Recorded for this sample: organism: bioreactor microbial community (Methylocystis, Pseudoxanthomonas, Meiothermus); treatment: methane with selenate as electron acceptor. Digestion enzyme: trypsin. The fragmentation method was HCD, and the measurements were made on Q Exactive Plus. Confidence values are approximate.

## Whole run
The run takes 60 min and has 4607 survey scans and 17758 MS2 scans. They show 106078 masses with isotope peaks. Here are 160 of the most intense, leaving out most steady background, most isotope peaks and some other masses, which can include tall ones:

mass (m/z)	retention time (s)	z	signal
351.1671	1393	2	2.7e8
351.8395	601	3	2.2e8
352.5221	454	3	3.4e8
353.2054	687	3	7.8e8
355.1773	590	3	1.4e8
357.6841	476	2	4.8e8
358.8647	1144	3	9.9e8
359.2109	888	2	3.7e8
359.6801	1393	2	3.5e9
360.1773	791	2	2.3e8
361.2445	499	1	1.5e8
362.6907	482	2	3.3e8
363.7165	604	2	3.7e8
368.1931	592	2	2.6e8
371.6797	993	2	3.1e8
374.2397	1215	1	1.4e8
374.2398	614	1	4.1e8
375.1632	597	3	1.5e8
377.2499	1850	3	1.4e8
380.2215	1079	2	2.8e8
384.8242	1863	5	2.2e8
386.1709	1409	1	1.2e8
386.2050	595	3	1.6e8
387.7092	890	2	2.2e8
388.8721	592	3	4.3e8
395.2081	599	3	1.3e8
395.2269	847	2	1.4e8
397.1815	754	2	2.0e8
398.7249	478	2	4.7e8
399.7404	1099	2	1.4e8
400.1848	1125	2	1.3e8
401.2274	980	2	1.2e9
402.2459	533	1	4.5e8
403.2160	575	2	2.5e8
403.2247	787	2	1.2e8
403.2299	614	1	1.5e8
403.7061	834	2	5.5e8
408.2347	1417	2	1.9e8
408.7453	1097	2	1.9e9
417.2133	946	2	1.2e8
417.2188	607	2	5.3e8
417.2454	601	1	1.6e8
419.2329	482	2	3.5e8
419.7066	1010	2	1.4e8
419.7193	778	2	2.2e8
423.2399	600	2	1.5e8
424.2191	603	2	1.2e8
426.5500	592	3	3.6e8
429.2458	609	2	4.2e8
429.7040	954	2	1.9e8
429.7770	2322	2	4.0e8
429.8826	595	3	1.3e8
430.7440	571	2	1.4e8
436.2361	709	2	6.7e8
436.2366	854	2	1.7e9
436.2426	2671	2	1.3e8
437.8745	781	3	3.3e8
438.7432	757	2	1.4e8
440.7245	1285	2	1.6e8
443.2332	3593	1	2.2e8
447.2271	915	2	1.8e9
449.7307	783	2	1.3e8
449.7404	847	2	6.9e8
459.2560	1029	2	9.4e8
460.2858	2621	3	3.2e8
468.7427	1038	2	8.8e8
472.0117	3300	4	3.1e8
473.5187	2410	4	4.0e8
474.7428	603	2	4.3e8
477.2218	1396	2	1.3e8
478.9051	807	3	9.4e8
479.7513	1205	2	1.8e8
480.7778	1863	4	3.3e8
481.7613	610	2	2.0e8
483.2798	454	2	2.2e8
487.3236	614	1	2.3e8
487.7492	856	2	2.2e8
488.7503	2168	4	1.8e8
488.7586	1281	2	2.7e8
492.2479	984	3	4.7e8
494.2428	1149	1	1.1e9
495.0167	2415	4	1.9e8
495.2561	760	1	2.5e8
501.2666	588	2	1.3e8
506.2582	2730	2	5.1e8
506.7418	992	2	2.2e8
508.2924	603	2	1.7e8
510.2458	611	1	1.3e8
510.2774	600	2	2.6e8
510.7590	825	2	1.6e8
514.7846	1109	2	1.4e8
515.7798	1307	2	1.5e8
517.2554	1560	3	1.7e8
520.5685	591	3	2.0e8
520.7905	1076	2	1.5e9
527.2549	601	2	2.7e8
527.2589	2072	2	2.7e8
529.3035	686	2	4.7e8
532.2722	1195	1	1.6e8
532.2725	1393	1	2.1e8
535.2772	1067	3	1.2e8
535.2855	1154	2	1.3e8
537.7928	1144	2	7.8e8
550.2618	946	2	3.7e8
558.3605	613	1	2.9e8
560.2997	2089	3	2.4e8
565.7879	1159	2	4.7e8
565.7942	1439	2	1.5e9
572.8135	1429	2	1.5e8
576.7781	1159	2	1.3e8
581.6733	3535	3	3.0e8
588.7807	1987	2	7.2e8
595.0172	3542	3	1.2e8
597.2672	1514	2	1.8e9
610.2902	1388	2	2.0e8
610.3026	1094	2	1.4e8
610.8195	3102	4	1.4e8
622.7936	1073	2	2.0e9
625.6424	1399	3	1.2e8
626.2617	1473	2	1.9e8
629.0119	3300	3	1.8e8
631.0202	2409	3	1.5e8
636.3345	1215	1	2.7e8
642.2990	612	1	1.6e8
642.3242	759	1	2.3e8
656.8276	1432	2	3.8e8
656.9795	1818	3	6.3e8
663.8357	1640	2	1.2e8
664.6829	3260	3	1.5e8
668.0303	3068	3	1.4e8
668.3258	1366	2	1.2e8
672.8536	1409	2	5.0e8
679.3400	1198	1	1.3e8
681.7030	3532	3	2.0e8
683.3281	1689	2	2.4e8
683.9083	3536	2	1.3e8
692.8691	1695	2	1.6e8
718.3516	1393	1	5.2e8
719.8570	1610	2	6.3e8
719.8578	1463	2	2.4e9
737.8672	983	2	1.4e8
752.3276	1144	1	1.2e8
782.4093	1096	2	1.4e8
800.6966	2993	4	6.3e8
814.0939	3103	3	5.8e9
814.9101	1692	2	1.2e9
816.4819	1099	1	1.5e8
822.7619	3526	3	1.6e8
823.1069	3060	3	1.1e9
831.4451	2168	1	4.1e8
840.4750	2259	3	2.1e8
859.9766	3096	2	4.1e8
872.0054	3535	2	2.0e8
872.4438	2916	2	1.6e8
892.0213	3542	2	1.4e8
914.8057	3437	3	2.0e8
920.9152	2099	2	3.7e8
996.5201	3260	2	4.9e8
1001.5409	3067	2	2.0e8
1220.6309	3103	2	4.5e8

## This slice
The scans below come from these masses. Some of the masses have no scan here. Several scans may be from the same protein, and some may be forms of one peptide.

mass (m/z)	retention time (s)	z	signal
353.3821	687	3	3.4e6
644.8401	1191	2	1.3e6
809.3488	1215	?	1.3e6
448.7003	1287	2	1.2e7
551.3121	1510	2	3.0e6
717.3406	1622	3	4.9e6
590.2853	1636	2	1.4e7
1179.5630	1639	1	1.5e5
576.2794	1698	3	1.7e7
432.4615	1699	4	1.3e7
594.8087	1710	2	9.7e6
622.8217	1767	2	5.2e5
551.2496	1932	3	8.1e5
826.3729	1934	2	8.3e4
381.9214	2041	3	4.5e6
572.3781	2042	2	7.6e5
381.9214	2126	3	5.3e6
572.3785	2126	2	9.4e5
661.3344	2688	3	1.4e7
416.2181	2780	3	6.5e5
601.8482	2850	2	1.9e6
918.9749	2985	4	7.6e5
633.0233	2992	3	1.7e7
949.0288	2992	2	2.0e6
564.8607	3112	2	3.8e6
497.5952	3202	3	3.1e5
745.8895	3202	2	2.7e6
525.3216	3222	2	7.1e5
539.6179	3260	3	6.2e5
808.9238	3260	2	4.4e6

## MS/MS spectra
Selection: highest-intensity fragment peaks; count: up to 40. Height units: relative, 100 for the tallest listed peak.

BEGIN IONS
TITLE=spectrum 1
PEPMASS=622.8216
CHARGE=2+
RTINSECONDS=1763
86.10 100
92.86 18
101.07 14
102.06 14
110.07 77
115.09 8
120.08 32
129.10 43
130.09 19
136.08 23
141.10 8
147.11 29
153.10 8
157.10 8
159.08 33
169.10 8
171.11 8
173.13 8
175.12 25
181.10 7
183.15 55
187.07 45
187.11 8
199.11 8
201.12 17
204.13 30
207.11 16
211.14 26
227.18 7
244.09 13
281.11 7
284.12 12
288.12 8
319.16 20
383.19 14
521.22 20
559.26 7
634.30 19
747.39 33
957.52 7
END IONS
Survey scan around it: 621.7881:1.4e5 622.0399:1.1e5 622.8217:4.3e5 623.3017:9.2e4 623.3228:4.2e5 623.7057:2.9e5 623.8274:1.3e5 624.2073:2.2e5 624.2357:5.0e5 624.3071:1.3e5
Peak identities:
147.11  y1
204.13  y2
319.16  y3
521.22  y5
634.30  y6
747.39  y7
957.52  y9
187.07  b2
288.12  b3
129.10  y1-H2O
130.09  y1-NH3
187.11  y2-NH3
159.08  a2
171.11  internal TP-CO
173.13  internal LS-CO
181.10  internal TP-H2O
183.15  internal PI-CO
199.11  internal TP
201.12  internal LS
211.14  internal PI
227.18  internal IL
86.10  immonium L/I
Ranked matches:
- ADTPILLSDDGK, firm, 99%

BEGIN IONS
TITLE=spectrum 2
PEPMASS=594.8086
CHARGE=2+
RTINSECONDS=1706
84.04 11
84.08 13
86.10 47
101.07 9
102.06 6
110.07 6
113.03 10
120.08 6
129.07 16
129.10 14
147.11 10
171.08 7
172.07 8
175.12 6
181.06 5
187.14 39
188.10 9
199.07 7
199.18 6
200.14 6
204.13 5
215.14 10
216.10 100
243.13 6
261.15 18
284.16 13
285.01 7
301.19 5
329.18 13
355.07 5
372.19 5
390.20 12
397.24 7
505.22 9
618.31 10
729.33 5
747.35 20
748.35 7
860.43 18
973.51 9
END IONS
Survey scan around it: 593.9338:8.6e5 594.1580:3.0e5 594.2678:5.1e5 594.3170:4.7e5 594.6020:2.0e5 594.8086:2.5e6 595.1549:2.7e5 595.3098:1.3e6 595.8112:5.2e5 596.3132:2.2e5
Peak identities:
147.11  y1
204.13  y2
261.15  y3
390.20  y4
505.22  y5
618.31  y6
747.35  y7
860.43  y8
973.51  y9
216.10  b2
329.18  b3
129.10  y1-H2O
372.19  y4-H2O
729.33  y7-H2O
199.07  b2-NH3
188.10  a2
301.19  a3
215.14  internal IE-CO
243.13  internal IE
84.04  immonium E-H2O
84.08  immonium K-NH3
86.10  immonium L/I
102.06  immonium E
Ranked matches:
- TNIIELDEGGK, firm, 99%

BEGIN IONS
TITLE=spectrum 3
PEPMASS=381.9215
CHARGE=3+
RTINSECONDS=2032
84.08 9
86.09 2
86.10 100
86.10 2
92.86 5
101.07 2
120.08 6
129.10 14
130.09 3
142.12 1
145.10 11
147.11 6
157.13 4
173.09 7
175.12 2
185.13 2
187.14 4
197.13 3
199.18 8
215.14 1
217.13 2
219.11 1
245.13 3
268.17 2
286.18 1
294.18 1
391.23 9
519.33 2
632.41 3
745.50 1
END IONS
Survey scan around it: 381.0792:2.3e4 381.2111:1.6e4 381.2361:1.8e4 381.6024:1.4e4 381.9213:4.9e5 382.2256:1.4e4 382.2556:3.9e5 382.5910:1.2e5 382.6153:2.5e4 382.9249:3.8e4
Peak identities:
147.11  y1
294.18  y2
391.23  y3
519.33  y4
632.41  y5
745.50  y6
129.10  y1-H2O
130.09  y1-NH3
199.18  a2
145.10  internal TA-CO
157.13  internal AI-CO
173.09  internal TA
185.13  internal AI
187.14  internal IT-CO
197.13  internal IT-H2O
215.14  internal IT
217.13  internal PF-CO
245.13  internal PF
84.08  immonium K-NH3
86.10  immonium L/I
120.08  immonium F
Ranked matches:
- IITAIIKPFK, firm, 98%

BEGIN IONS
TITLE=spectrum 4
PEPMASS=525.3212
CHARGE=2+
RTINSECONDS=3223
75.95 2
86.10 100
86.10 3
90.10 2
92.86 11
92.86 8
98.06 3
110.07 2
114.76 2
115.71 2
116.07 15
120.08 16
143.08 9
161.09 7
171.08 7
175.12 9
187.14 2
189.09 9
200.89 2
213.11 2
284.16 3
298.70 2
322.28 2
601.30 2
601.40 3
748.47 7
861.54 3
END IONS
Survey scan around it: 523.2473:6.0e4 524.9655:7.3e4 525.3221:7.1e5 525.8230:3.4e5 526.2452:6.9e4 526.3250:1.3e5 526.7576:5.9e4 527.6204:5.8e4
Peak identities:
175.12  y1
601.40  y5
748.47  y6
189.09  b2
171.08  b2-H2O
284.16  b3-H2O
161.09  a2
86.10  immonium L/I
120.08  immonium F
Ranked matches:
- STIFSLLLR, firm, 98%

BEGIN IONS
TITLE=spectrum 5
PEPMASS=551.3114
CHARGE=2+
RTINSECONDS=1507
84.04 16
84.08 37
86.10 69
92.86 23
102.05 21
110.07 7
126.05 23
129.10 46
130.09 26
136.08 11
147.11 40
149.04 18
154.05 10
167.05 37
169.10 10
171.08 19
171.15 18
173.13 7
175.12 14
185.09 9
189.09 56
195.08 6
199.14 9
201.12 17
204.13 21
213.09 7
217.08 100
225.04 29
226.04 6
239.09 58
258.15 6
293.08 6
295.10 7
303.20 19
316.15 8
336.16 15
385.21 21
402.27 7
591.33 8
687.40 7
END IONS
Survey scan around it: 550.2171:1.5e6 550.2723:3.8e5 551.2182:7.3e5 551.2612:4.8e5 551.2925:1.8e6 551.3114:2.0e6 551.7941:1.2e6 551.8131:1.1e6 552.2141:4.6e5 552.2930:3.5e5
Peak identities:
147.11  y1
204.13  y2
303.20  y3
402.27  y4
687.40  y7
217.08  b2
316.15  b3
129.10  y1-H2O
130.09  y1-NH3
189.09  a2
385.21  internal VVEG
84.04  immonium E-H2O
84.08  immonium K-NH3
102.05  immonium E
Ranked matches:
- SEVVEGVVVGK, good, 95%

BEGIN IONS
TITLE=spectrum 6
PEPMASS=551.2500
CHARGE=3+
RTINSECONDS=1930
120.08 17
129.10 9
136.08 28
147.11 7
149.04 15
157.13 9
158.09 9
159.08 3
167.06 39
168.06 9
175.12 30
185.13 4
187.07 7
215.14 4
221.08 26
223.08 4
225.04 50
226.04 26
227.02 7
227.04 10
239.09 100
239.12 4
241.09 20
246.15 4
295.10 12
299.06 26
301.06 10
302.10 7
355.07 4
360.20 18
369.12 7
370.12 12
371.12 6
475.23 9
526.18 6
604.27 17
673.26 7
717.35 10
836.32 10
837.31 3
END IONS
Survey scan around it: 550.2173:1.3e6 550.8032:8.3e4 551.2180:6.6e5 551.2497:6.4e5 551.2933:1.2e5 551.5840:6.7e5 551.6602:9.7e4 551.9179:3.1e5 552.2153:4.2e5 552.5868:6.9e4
Peak identities:
175.12  y1
246.15  y2
360.20  y3
475.23  y4
604.27  y5
717.35  y6
526.18  b5
673.26  b6
836.32  b7
158.09  y1-NH3
120.08  immonium F
136.08  immonium Y
Ranked matches:
- TDDHGFYVLEDNAR, firm, 99%

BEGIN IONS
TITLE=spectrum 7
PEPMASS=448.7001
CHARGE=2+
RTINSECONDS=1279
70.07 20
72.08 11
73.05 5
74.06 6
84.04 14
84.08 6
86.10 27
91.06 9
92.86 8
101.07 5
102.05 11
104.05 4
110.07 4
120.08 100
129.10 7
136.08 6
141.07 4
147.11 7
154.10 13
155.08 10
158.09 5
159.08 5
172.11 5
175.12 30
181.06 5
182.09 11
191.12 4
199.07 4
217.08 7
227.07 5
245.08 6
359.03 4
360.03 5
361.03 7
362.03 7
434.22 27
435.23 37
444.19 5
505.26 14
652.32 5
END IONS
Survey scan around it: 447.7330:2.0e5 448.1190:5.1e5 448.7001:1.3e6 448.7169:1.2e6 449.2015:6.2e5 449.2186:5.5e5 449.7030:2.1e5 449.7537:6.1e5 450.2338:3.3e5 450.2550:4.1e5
Peak identities:
175.12  y1
434.22  y4
505.26  y5
652.32  y6
245.08  b2
158.09  y1-NH3
227.07  b2-H2O
102.05  a1
217.08  a2
84.04  immonium E-H2O
104.05  immonium M
120.08  immonium F
Ranked matches:
- EDFAGAMR, good, 95%

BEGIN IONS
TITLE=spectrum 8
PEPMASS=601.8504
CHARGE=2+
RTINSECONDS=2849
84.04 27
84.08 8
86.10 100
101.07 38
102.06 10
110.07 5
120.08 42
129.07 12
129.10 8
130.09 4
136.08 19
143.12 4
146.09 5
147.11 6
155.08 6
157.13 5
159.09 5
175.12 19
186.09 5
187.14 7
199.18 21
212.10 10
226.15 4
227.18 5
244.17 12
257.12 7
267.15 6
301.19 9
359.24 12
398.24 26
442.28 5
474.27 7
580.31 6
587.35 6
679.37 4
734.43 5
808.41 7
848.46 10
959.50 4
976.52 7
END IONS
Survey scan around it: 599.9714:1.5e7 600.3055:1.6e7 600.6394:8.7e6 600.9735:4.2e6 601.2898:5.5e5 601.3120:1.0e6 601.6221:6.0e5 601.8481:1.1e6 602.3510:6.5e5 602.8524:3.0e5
Peak identities:
175.12  y1
359.24  y3
474.27  y4
587.35  y5
734.43  y6
848.46  y7
976.52  y8
227.18  b2
959.50  y8-NH3
199.18  a2
84.04  immonium Q-NH3
86.10  immonium L/I
101.07  immonium Q
120.08  immonium F
Ranked matches:
- ILQNFLDLAR, firm, 99%

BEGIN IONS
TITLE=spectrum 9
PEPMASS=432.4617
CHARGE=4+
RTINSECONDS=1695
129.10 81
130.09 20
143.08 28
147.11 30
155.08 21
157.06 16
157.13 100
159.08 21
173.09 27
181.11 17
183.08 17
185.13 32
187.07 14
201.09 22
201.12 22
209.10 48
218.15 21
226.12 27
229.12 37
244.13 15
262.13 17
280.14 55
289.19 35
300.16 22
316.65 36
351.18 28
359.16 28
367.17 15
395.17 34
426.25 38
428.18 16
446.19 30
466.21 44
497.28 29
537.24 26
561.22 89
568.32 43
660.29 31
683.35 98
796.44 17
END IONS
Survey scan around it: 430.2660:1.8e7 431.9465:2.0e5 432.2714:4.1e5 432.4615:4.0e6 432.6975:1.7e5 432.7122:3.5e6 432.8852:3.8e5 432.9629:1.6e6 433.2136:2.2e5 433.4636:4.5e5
Peak identities:
147.11  y1
218.15  y2
289.19  y3
426.25  y4
497.28  y5
568.32  y6
683.35  y7
796.44  y8
446.19  b4
561.22  b5
660.29  b6
395.17  b7++
466.21  b9++
129.10  y1-H2O
130.09  y1-NH3
201.12  y2-NH3
428.18  b4-H2O
143.08  internal AA
157.13  internal AL-CO
159.08  internal DA-CO
173.09  internal EA-CO
181.11  internal AH-CO
183.08  internal EA-H2O
185.13  internal AL
187.07  internal DA
201.09  internal EA
209.10  internal AH
229.12  internal VE
244.13  internal DK
280.14  internal AAH
300.16  internal VEA
351.18  internal AAHA
359.16  internal DKD
Ranked matches:
- SDKDDVEAALDAAHAAK, firm, 99%

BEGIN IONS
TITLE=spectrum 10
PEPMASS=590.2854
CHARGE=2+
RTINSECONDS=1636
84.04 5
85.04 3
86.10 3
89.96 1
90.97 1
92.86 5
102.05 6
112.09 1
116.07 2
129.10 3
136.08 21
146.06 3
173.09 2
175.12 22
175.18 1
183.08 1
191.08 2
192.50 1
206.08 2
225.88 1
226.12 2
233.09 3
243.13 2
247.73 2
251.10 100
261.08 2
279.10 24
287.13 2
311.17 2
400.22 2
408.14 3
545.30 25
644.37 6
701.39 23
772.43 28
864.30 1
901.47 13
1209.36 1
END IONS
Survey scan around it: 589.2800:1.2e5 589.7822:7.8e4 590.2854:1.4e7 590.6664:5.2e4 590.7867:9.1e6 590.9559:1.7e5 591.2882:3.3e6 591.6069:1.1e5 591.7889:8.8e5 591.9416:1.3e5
Peak identities:
175.12  y1
545.30  y5
644.37  y6
701.39  y7
772.43  y8
901.47  y9
279.10  b2
408.14  b3
287.13  y2-NH3
400.22  y3-NH3
261.08  b2-H2O
251.10  a2
243.13  internal LE
84.04  immonium E-H2O
86.10  immonium L/I
102.05  immonium E
112.09  immonium R-NH3
136.08  immonium Y
Ranked matches:
- DYEAGVGALER, firm, 99%

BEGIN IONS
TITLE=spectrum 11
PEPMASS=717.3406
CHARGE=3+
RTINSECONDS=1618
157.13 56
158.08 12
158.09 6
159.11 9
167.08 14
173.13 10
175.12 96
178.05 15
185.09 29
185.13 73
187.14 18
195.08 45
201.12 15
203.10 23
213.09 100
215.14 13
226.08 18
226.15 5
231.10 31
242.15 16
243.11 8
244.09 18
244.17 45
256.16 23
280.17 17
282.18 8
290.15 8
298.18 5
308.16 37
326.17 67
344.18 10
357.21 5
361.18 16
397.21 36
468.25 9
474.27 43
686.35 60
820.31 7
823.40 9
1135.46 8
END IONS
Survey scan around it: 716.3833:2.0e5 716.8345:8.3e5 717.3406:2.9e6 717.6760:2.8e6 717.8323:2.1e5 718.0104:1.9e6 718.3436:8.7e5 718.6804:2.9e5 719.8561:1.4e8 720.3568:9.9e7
Peak identities:
175.12  y1
290.15  y2
361.18  y3
474.27  y4
686.35  y6
823.40  y7
231.10  b2
344.18  b3
158.09  y1-NH3
213.09  b2-H2O
326.17  b3-H2O
397.21  b4-H2O
468.25  b5-H2O
203.10  a2
157.13  internal LA-CO
185.13  internal LA
187.14  internal TL-CO
215.14  internal TL
226.08  internal NE-H2O
242.15  internal LQ
243.11  internal QN
244.09  internal NE
256.16  internal LAA
357.21  internal TLAA
Ranked matches:
- ETLAALQNENENHPDLADR, good, 90%

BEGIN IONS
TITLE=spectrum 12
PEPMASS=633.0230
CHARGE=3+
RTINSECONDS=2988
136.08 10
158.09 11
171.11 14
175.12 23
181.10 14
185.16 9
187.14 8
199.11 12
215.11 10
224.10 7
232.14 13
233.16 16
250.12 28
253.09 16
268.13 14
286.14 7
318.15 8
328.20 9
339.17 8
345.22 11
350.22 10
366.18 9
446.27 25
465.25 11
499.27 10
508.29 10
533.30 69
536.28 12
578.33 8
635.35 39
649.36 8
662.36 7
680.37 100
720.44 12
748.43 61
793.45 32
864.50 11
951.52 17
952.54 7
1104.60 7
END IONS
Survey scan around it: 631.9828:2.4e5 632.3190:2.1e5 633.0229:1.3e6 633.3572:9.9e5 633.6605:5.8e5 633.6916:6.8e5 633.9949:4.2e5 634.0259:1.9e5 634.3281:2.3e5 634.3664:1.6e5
Peak identities:
175.12  y1
232.14  y2
345.22  y3
446.27  y4
533.30  y5
680.37  y6
793.45  y7
864.50  y8
951.52  y9
350.22  b3
465.25  b4
578.33  b5
635.35  b6
748.43  b7
1104.60  b11
158.09  y1-NH3
215.11  y2-NH3
328.20  y3-NH3
662.36  y6-H2O
508.29  b10-H2O++
185.16  a2
720.44  a7
171.11  internal LG
181.10  internal PT-H2O
199.11  internal PT
253.09  internal HD
286.14  internal DLG
366.18  internal LHD
Ranked matches:
- VLHDLGLPTSALFSTLGR, firm, 99%

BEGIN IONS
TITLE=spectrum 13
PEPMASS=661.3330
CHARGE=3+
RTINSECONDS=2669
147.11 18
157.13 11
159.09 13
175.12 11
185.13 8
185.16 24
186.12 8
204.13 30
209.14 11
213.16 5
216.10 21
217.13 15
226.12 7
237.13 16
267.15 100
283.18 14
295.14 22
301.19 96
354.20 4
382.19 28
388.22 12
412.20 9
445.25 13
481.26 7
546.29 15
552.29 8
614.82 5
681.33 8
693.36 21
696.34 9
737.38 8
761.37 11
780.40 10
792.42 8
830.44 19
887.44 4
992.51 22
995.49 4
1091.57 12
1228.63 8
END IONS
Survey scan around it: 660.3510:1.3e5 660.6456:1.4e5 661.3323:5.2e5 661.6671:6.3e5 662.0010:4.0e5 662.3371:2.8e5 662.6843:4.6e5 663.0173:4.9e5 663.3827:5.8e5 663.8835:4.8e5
Peak identities:
147.11  y1
204.13  y2
301.19  y3
388.22  y4
445.25  y5
546.29  y6
693.36  y7
792.42  y8
992.51  y10
1091.57  y11
1228.63  y12
614.82  y12++
295.14  b2
186.12  y2-H2O
283.18  y3-H2O
267.15  a2
209.14  internal HV-CO
216.10  internal SQ
226.12  internal QP
237.13  internal HV
382.19  internal PFH
481.26  internal PFHV
552.29  internal PFHVA
681.33  internal PFHVAE
Ranked matches:
- FFSQPFHVAEVFTGSPGK, firm, 99%

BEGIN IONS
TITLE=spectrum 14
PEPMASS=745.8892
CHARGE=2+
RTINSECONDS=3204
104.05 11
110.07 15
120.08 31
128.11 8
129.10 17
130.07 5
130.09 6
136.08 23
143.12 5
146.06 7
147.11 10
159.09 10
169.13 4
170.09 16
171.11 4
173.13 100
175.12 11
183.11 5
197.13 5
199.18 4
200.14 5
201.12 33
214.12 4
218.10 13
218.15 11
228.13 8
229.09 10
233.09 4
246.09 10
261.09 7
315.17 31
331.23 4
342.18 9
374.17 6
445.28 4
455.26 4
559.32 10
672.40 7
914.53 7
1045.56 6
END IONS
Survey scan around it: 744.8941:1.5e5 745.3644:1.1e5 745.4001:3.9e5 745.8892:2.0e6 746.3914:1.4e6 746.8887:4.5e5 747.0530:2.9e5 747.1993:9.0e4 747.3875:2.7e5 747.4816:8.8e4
Peak identities:
147.11  y1
218.15  y2
331.23  y3
445.28  y4
559.32  y5
672.40  y6
914.53  y8
1045.56  y9
201.12  b2
315.17  b3
129.10  y1-H2O
130.09  y1-NH3
200.14  y2-H2O
183.11  b2-H2O
173.13  a2
214.12  internal VN
218.10  internal NM-CO
228.13  internal IN
229.09  internal NN
233.09  internal ME-CO
246.09  internal NM
261.09  internal ME
342.18  internal INN
374.17  internal MEL
455.26  internal LINN
104.05  immonium M
Ranked matches:
- TVNMMELINNIAK, firm, 99%

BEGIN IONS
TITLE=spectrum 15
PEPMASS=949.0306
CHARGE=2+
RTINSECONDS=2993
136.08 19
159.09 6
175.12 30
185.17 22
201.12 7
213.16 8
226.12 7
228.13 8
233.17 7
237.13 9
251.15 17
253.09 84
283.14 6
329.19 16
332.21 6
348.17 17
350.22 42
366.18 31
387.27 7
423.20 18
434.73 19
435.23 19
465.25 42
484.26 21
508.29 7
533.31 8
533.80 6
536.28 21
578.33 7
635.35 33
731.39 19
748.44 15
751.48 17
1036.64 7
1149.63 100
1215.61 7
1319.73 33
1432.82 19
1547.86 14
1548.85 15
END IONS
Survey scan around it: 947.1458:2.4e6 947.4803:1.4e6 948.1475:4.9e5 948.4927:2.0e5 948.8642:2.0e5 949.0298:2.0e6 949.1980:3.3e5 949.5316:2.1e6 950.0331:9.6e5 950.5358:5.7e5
Same neutral mass as scan 12, at another charge and at about the same time. Shared peaks include that scan's b3, b4, b5, b6, b7, y1 and y5.
Peak identities:
175.12  y1
533.31  y5
1149.63  y11
1319.73  y13
1432.82  y14
1547.86  y15
213.16  b2
350.22  b3
465.25  b4
578.33  b5
635.35  b6
748.44  b7
332.21  b3-H2O
508.29  b10-H2O++
185.17  a2
251.15  internal LH
253.09  internal HD
366.18  internal LHD
423.20  internal HDLG
Ranked matches:
- VLHDLGLPTSALFSTLGR, good, 90%

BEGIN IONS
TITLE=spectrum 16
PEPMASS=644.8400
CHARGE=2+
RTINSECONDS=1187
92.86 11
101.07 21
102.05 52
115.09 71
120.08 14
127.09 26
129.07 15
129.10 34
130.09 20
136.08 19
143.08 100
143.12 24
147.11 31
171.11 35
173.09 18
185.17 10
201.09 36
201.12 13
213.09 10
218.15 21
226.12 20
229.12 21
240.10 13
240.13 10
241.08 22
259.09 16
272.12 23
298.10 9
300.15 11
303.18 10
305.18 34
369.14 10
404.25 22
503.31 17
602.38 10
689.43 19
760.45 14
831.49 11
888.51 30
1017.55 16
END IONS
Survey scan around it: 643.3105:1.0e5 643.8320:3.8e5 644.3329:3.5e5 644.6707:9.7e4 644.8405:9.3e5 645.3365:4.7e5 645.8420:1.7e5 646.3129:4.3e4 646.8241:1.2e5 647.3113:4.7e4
Peak identities:
147.11  y1
218.15  y2
305.18  y3
404.25  y4
503.31  y5
602.38  y6
760.45  y8
831.49  y9
888.51  y10
1017.55  y11
143.08  b2
272.12  b3
129.10  y1-H2O
130.09  y1-NH3
201.12  y2-NH3
115.09  a2
101.07  internal GA-CO
129.07  internal GA
173.09  internal AE-CO
201.09  internal AE
241.08  internal EE-H2O
259.09  internal EE
102.05  immonium E
Ranked matches:
- AAEEGAASVVVSAK, firm, 99%

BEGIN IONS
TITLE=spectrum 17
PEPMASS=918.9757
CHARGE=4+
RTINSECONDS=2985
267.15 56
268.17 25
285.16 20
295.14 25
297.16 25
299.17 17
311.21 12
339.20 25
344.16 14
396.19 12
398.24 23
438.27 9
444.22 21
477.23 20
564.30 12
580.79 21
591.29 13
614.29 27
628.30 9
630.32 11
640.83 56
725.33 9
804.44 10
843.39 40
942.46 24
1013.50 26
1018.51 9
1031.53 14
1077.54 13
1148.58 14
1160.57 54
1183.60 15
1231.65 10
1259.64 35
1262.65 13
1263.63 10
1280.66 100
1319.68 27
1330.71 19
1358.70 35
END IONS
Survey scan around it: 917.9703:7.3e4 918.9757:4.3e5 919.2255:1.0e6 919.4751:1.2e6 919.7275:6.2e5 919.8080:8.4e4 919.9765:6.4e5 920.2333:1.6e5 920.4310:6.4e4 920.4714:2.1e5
Peak identities:
477.23  y5
614.29  y6
843.39  y8
942.46  y9
1013.50  y10
1183.60  y12
1280.66  y13
640.83  y13++
1319.68  y25++
295.14  b2
396.19  b3
1330.71  b25++
1262.65  y13-H2O
1263.63  y13-NH3
267.15  a2
268.17  internal PGL
285.16  internal GQV
299.17  internal NAI
339.20  internal PGLA
344.16  internal TGGQ
398.24  internal VNAI
438.27  internal PGLAV
Ranked matches:
- FFTGGQVNAIPFYRPGEALEVVPGLAVTQHSGEGK, good, 90%

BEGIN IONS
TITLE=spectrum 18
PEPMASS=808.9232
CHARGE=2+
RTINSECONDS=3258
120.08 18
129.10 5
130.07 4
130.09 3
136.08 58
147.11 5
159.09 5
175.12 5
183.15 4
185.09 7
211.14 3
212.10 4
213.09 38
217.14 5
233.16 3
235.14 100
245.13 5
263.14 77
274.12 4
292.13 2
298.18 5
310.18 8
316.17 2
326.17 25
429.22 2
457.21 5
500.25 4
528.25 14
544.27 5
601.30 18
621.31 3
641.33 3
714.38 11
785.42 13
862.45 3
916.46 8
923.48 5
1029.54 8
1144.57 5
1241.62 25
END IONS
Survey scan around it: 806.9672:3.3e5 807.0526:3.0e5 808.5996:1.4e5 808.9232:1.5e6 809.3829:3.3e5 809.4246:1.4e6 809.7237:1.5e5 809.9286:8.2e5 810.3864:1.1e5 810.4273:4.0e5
Peak identities:
147.11  y1
310.18  y2
544.27  y4
601.30  y5
714.38  y6
785.42  y7
916.46  y8
1029.54  y9
1144.57  y10
1241.62  y11
621.31  y11++
263.14  b2
129.10  y1-H2O
130.09  y1-NH3
245.13  b2-H2O
235.14  a2
183.15  internal IP-CO
185.09  internal PD-CO
211.14  internal IP
213.09  internal PD
274.12  internal GSF-H2O
292.13  internal GSF
316.17  internal IMA
326.17  internal IPD
457.21  internal PDIM
528.25  internal PDIMA
641.33  internal PDIMAI
120.08  immonium F
136.08  immonium Y
Ranked matches:
- VYIPDIMAIGSFYK, firm, 99%

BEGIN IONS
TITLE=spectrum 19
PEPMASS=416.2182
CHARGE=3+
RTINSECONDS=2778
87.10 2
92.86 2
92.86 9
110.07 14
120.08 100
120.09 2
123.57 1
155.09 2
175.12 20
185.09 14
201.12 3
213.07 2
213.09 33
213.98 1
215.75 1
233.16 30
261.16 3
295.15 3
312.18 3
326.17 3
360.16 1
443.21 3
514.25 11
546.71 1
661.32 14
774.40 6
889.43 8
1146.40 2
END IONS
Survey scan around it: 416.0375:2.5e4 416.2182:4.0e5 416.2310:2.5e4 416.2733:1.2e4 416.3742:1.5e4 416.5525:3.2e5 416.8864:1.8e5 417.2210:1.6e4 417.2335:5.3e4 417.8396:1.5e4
Peak identities:
175.12  y1
312.18  y2
443.21  y3
514.25  y4
661.32  y5
774.40  y6
889.43  y7
261.16  b2
295.15  y2-NH3
233.16  a2
185.09  internal PD-CO
213.09  internal PD
326.17  internal PDL
110.07  immonium H
120.08  immonium F
Ranked matches:
- LFPDLFAMHR, firm, 99%

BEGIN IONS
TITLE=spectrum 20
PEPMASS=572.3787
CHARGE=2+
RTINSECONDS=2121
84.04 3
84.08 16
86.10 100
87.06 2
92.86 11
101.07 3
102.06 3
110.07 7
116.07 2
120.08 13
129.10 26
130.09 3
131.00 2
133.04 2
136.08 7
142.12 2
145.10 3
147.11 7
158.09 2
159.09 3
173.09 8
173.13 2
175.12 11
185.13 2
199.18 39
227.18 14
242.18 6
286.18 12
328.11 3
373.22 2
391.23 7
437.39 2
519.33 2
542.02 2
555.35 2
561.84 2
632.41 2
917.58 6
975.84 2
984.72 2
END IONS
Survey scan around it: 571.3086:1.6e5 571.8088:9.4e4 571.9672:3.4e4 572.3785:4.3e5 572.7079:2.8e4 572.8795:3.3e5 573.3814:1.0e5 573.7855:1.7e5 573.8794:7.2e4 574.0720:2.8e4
The same neutral mass as scan 3, at another charge. Shared peaks include that scan's y1, y3, y4 and y5.
Peak identities:
147.11  y1
391.23  y3
519.33  y4
632.41  y5
917.58  y8
227.18  b2
129.10  y1-H2O
130.09  y1-NH3
373.22  y3-H2O
199.18  a2
145.10  internal TA-CO
173.09  internal TA
185.13  internal AI
242.18  internal IK
286.18  internal ITA
84.08  immonium K-NH3
86.10  immonium L/I
120.08  immonium F
Ranked matches:
- IITAIIKPFK, firm, 98%

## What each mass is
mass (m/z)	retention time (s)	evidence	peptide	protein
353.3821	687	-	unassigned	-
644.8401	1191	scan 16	AAEEGAASVVVSAK	ychF
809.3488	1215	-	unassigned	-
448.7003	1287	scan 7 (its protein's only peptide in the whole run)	EDFAGAMR	glyS (rests on one peptide)
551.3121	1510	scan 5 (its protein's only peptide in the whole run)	SEVVEGVVVGK	dapD (rests on one peptide)
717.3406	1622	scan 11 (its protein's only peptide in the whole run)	ETLAALQNENENHPDLADR	dksA (rests on one peptide)
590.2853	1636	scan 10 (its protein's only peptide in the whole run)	DYEAGVGALER	Tetratricopeptide repeat protein (A0A9W6GTI1) (rests on one peptide)
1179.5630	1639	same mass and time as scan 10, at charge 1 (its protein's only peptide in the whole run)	DYEAGVGALER	Tetratricopeptide repeat protein (A0A9W6GTI1) (rests on one peptide)
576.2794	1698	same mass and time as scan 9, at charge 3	SDKDDVEAALDAAHAAK	Aldehyde dehydrogenase (A0ABX6EFS4)
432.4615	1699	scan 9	SDKDDVEAALDAAHAAK	Aldehyde dehydrogenase (A0ABX6EFS4)
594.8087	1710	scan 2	TNIIELDEGGK	Uptake hydrogenase large subunit (A0A3G8MAN2)
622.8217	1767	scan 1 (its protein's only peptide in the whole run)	ADTPILLSDDGK	Transcriptional regulator (A0A9W6LTH1) (rests on one peptide)
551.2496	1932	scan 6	TDDHGFYVLEDNAR	Circularly permuted ATP-grasp type 2 domain-containing protein (A0A9W6GXR5)
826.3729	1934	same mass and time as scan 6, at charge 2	TDDHGFYVLEDNAR	Circularly permuted ATP-grasp type 2 domain-containing protein (A0A9W6GXR5)
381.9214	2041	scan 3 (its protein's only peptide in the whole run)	IITAIIKPFK	Nitrogen regulatory protein P-II (A0ABX6EL38) (rests on one peptide)
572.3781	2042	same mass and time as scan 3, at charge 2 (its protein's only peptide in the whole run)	IITAIIKPFK	Nitrogen regulatory protein P-II (A0ABX6EL38) (rests on one peptide)
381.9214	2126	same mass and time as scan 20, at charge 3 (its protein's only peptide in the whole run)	IITAIIKPFK	Nitrogen regulatory protein P-II (A0ABX6EL38) (rests on one peptide)
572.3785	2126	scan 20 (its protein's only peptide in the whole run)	IITAIIKPFK	Nitrogen regulatory protein P-II (A0ABX6EL38) (rests on one peptide)
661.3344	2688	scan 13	FFSQPFHVAEVFTGSPGK	atpD
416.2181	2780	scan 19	LFPDLFAMHR	Circularly permuted ATP-grasp type 2 domain-containing protein (A0A9W6GXR5)
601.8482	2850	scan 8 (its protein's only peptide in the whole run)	ILQNFLDLAR	Aminodeoxychorismate/anthranilate synthase component II (A0A9W6GUH8) (rests on one peptide)
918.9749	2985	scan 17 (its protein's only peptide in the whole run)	FFTGGQVNAIPFYRPGEALEVVPGLAVTQHSGEGK	TonB-dependent receptor (A0A3G8MAD8) (rests on one peptide)
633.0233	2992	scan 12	VLHDLGLPTSALFSTLGR	Uptake hydrogenase large subunit (A0A3G8MAN2)
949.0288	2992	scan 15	VLHDLGLPTSALFSTLGR	Uptake hydrogenase large subunit (A0A3G8MAN2)
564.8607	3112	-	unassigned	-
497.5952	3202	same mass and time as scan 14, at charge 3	TVNMMELINNIAK	atpD
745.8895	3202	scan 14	TVNMMELINNIAK	atpD
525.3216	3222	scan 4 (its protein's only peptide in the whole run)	STIFSLLLR	ABC transporter (A0A9W6GVG9) (rests on one peptide)
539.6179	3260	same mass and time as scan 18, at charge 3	VYIPDIMAIGSFYK	Uptake hydrogenase large subunit (A0A3G8MAN2)
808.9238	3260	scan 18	VYIPDIMAIGSFYK	Uptake hydrogenase large subunit (A0A3G8MAN2)

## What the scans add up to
- Scans 2, 12, 15 and 18: 3 peptides of Uptake hydrogenase large subunit (EHO51_17480, A0A3G8MAN2, Methylocystis rosea). These scans cover residues 300-313, 410-420 and 460-477 of its 623 residues.
- Scans 6 and 19: 2 peptides of Circularly permuted ATP-grasp type 2 domain-containing protein (LMG27198_40150, A0A9W6GXR5, Methylocystis echinoides). These scans cover residues 151-164 and 182-191 of its 481 residues.
- Scans 13 and 14: 2 peptides of ATP synthase subunit beta (atpD, A0ABX6R735, Pseudoxanthomonas mexicana). These scans cover residues 155-167 and 404-421 of its 468 residues.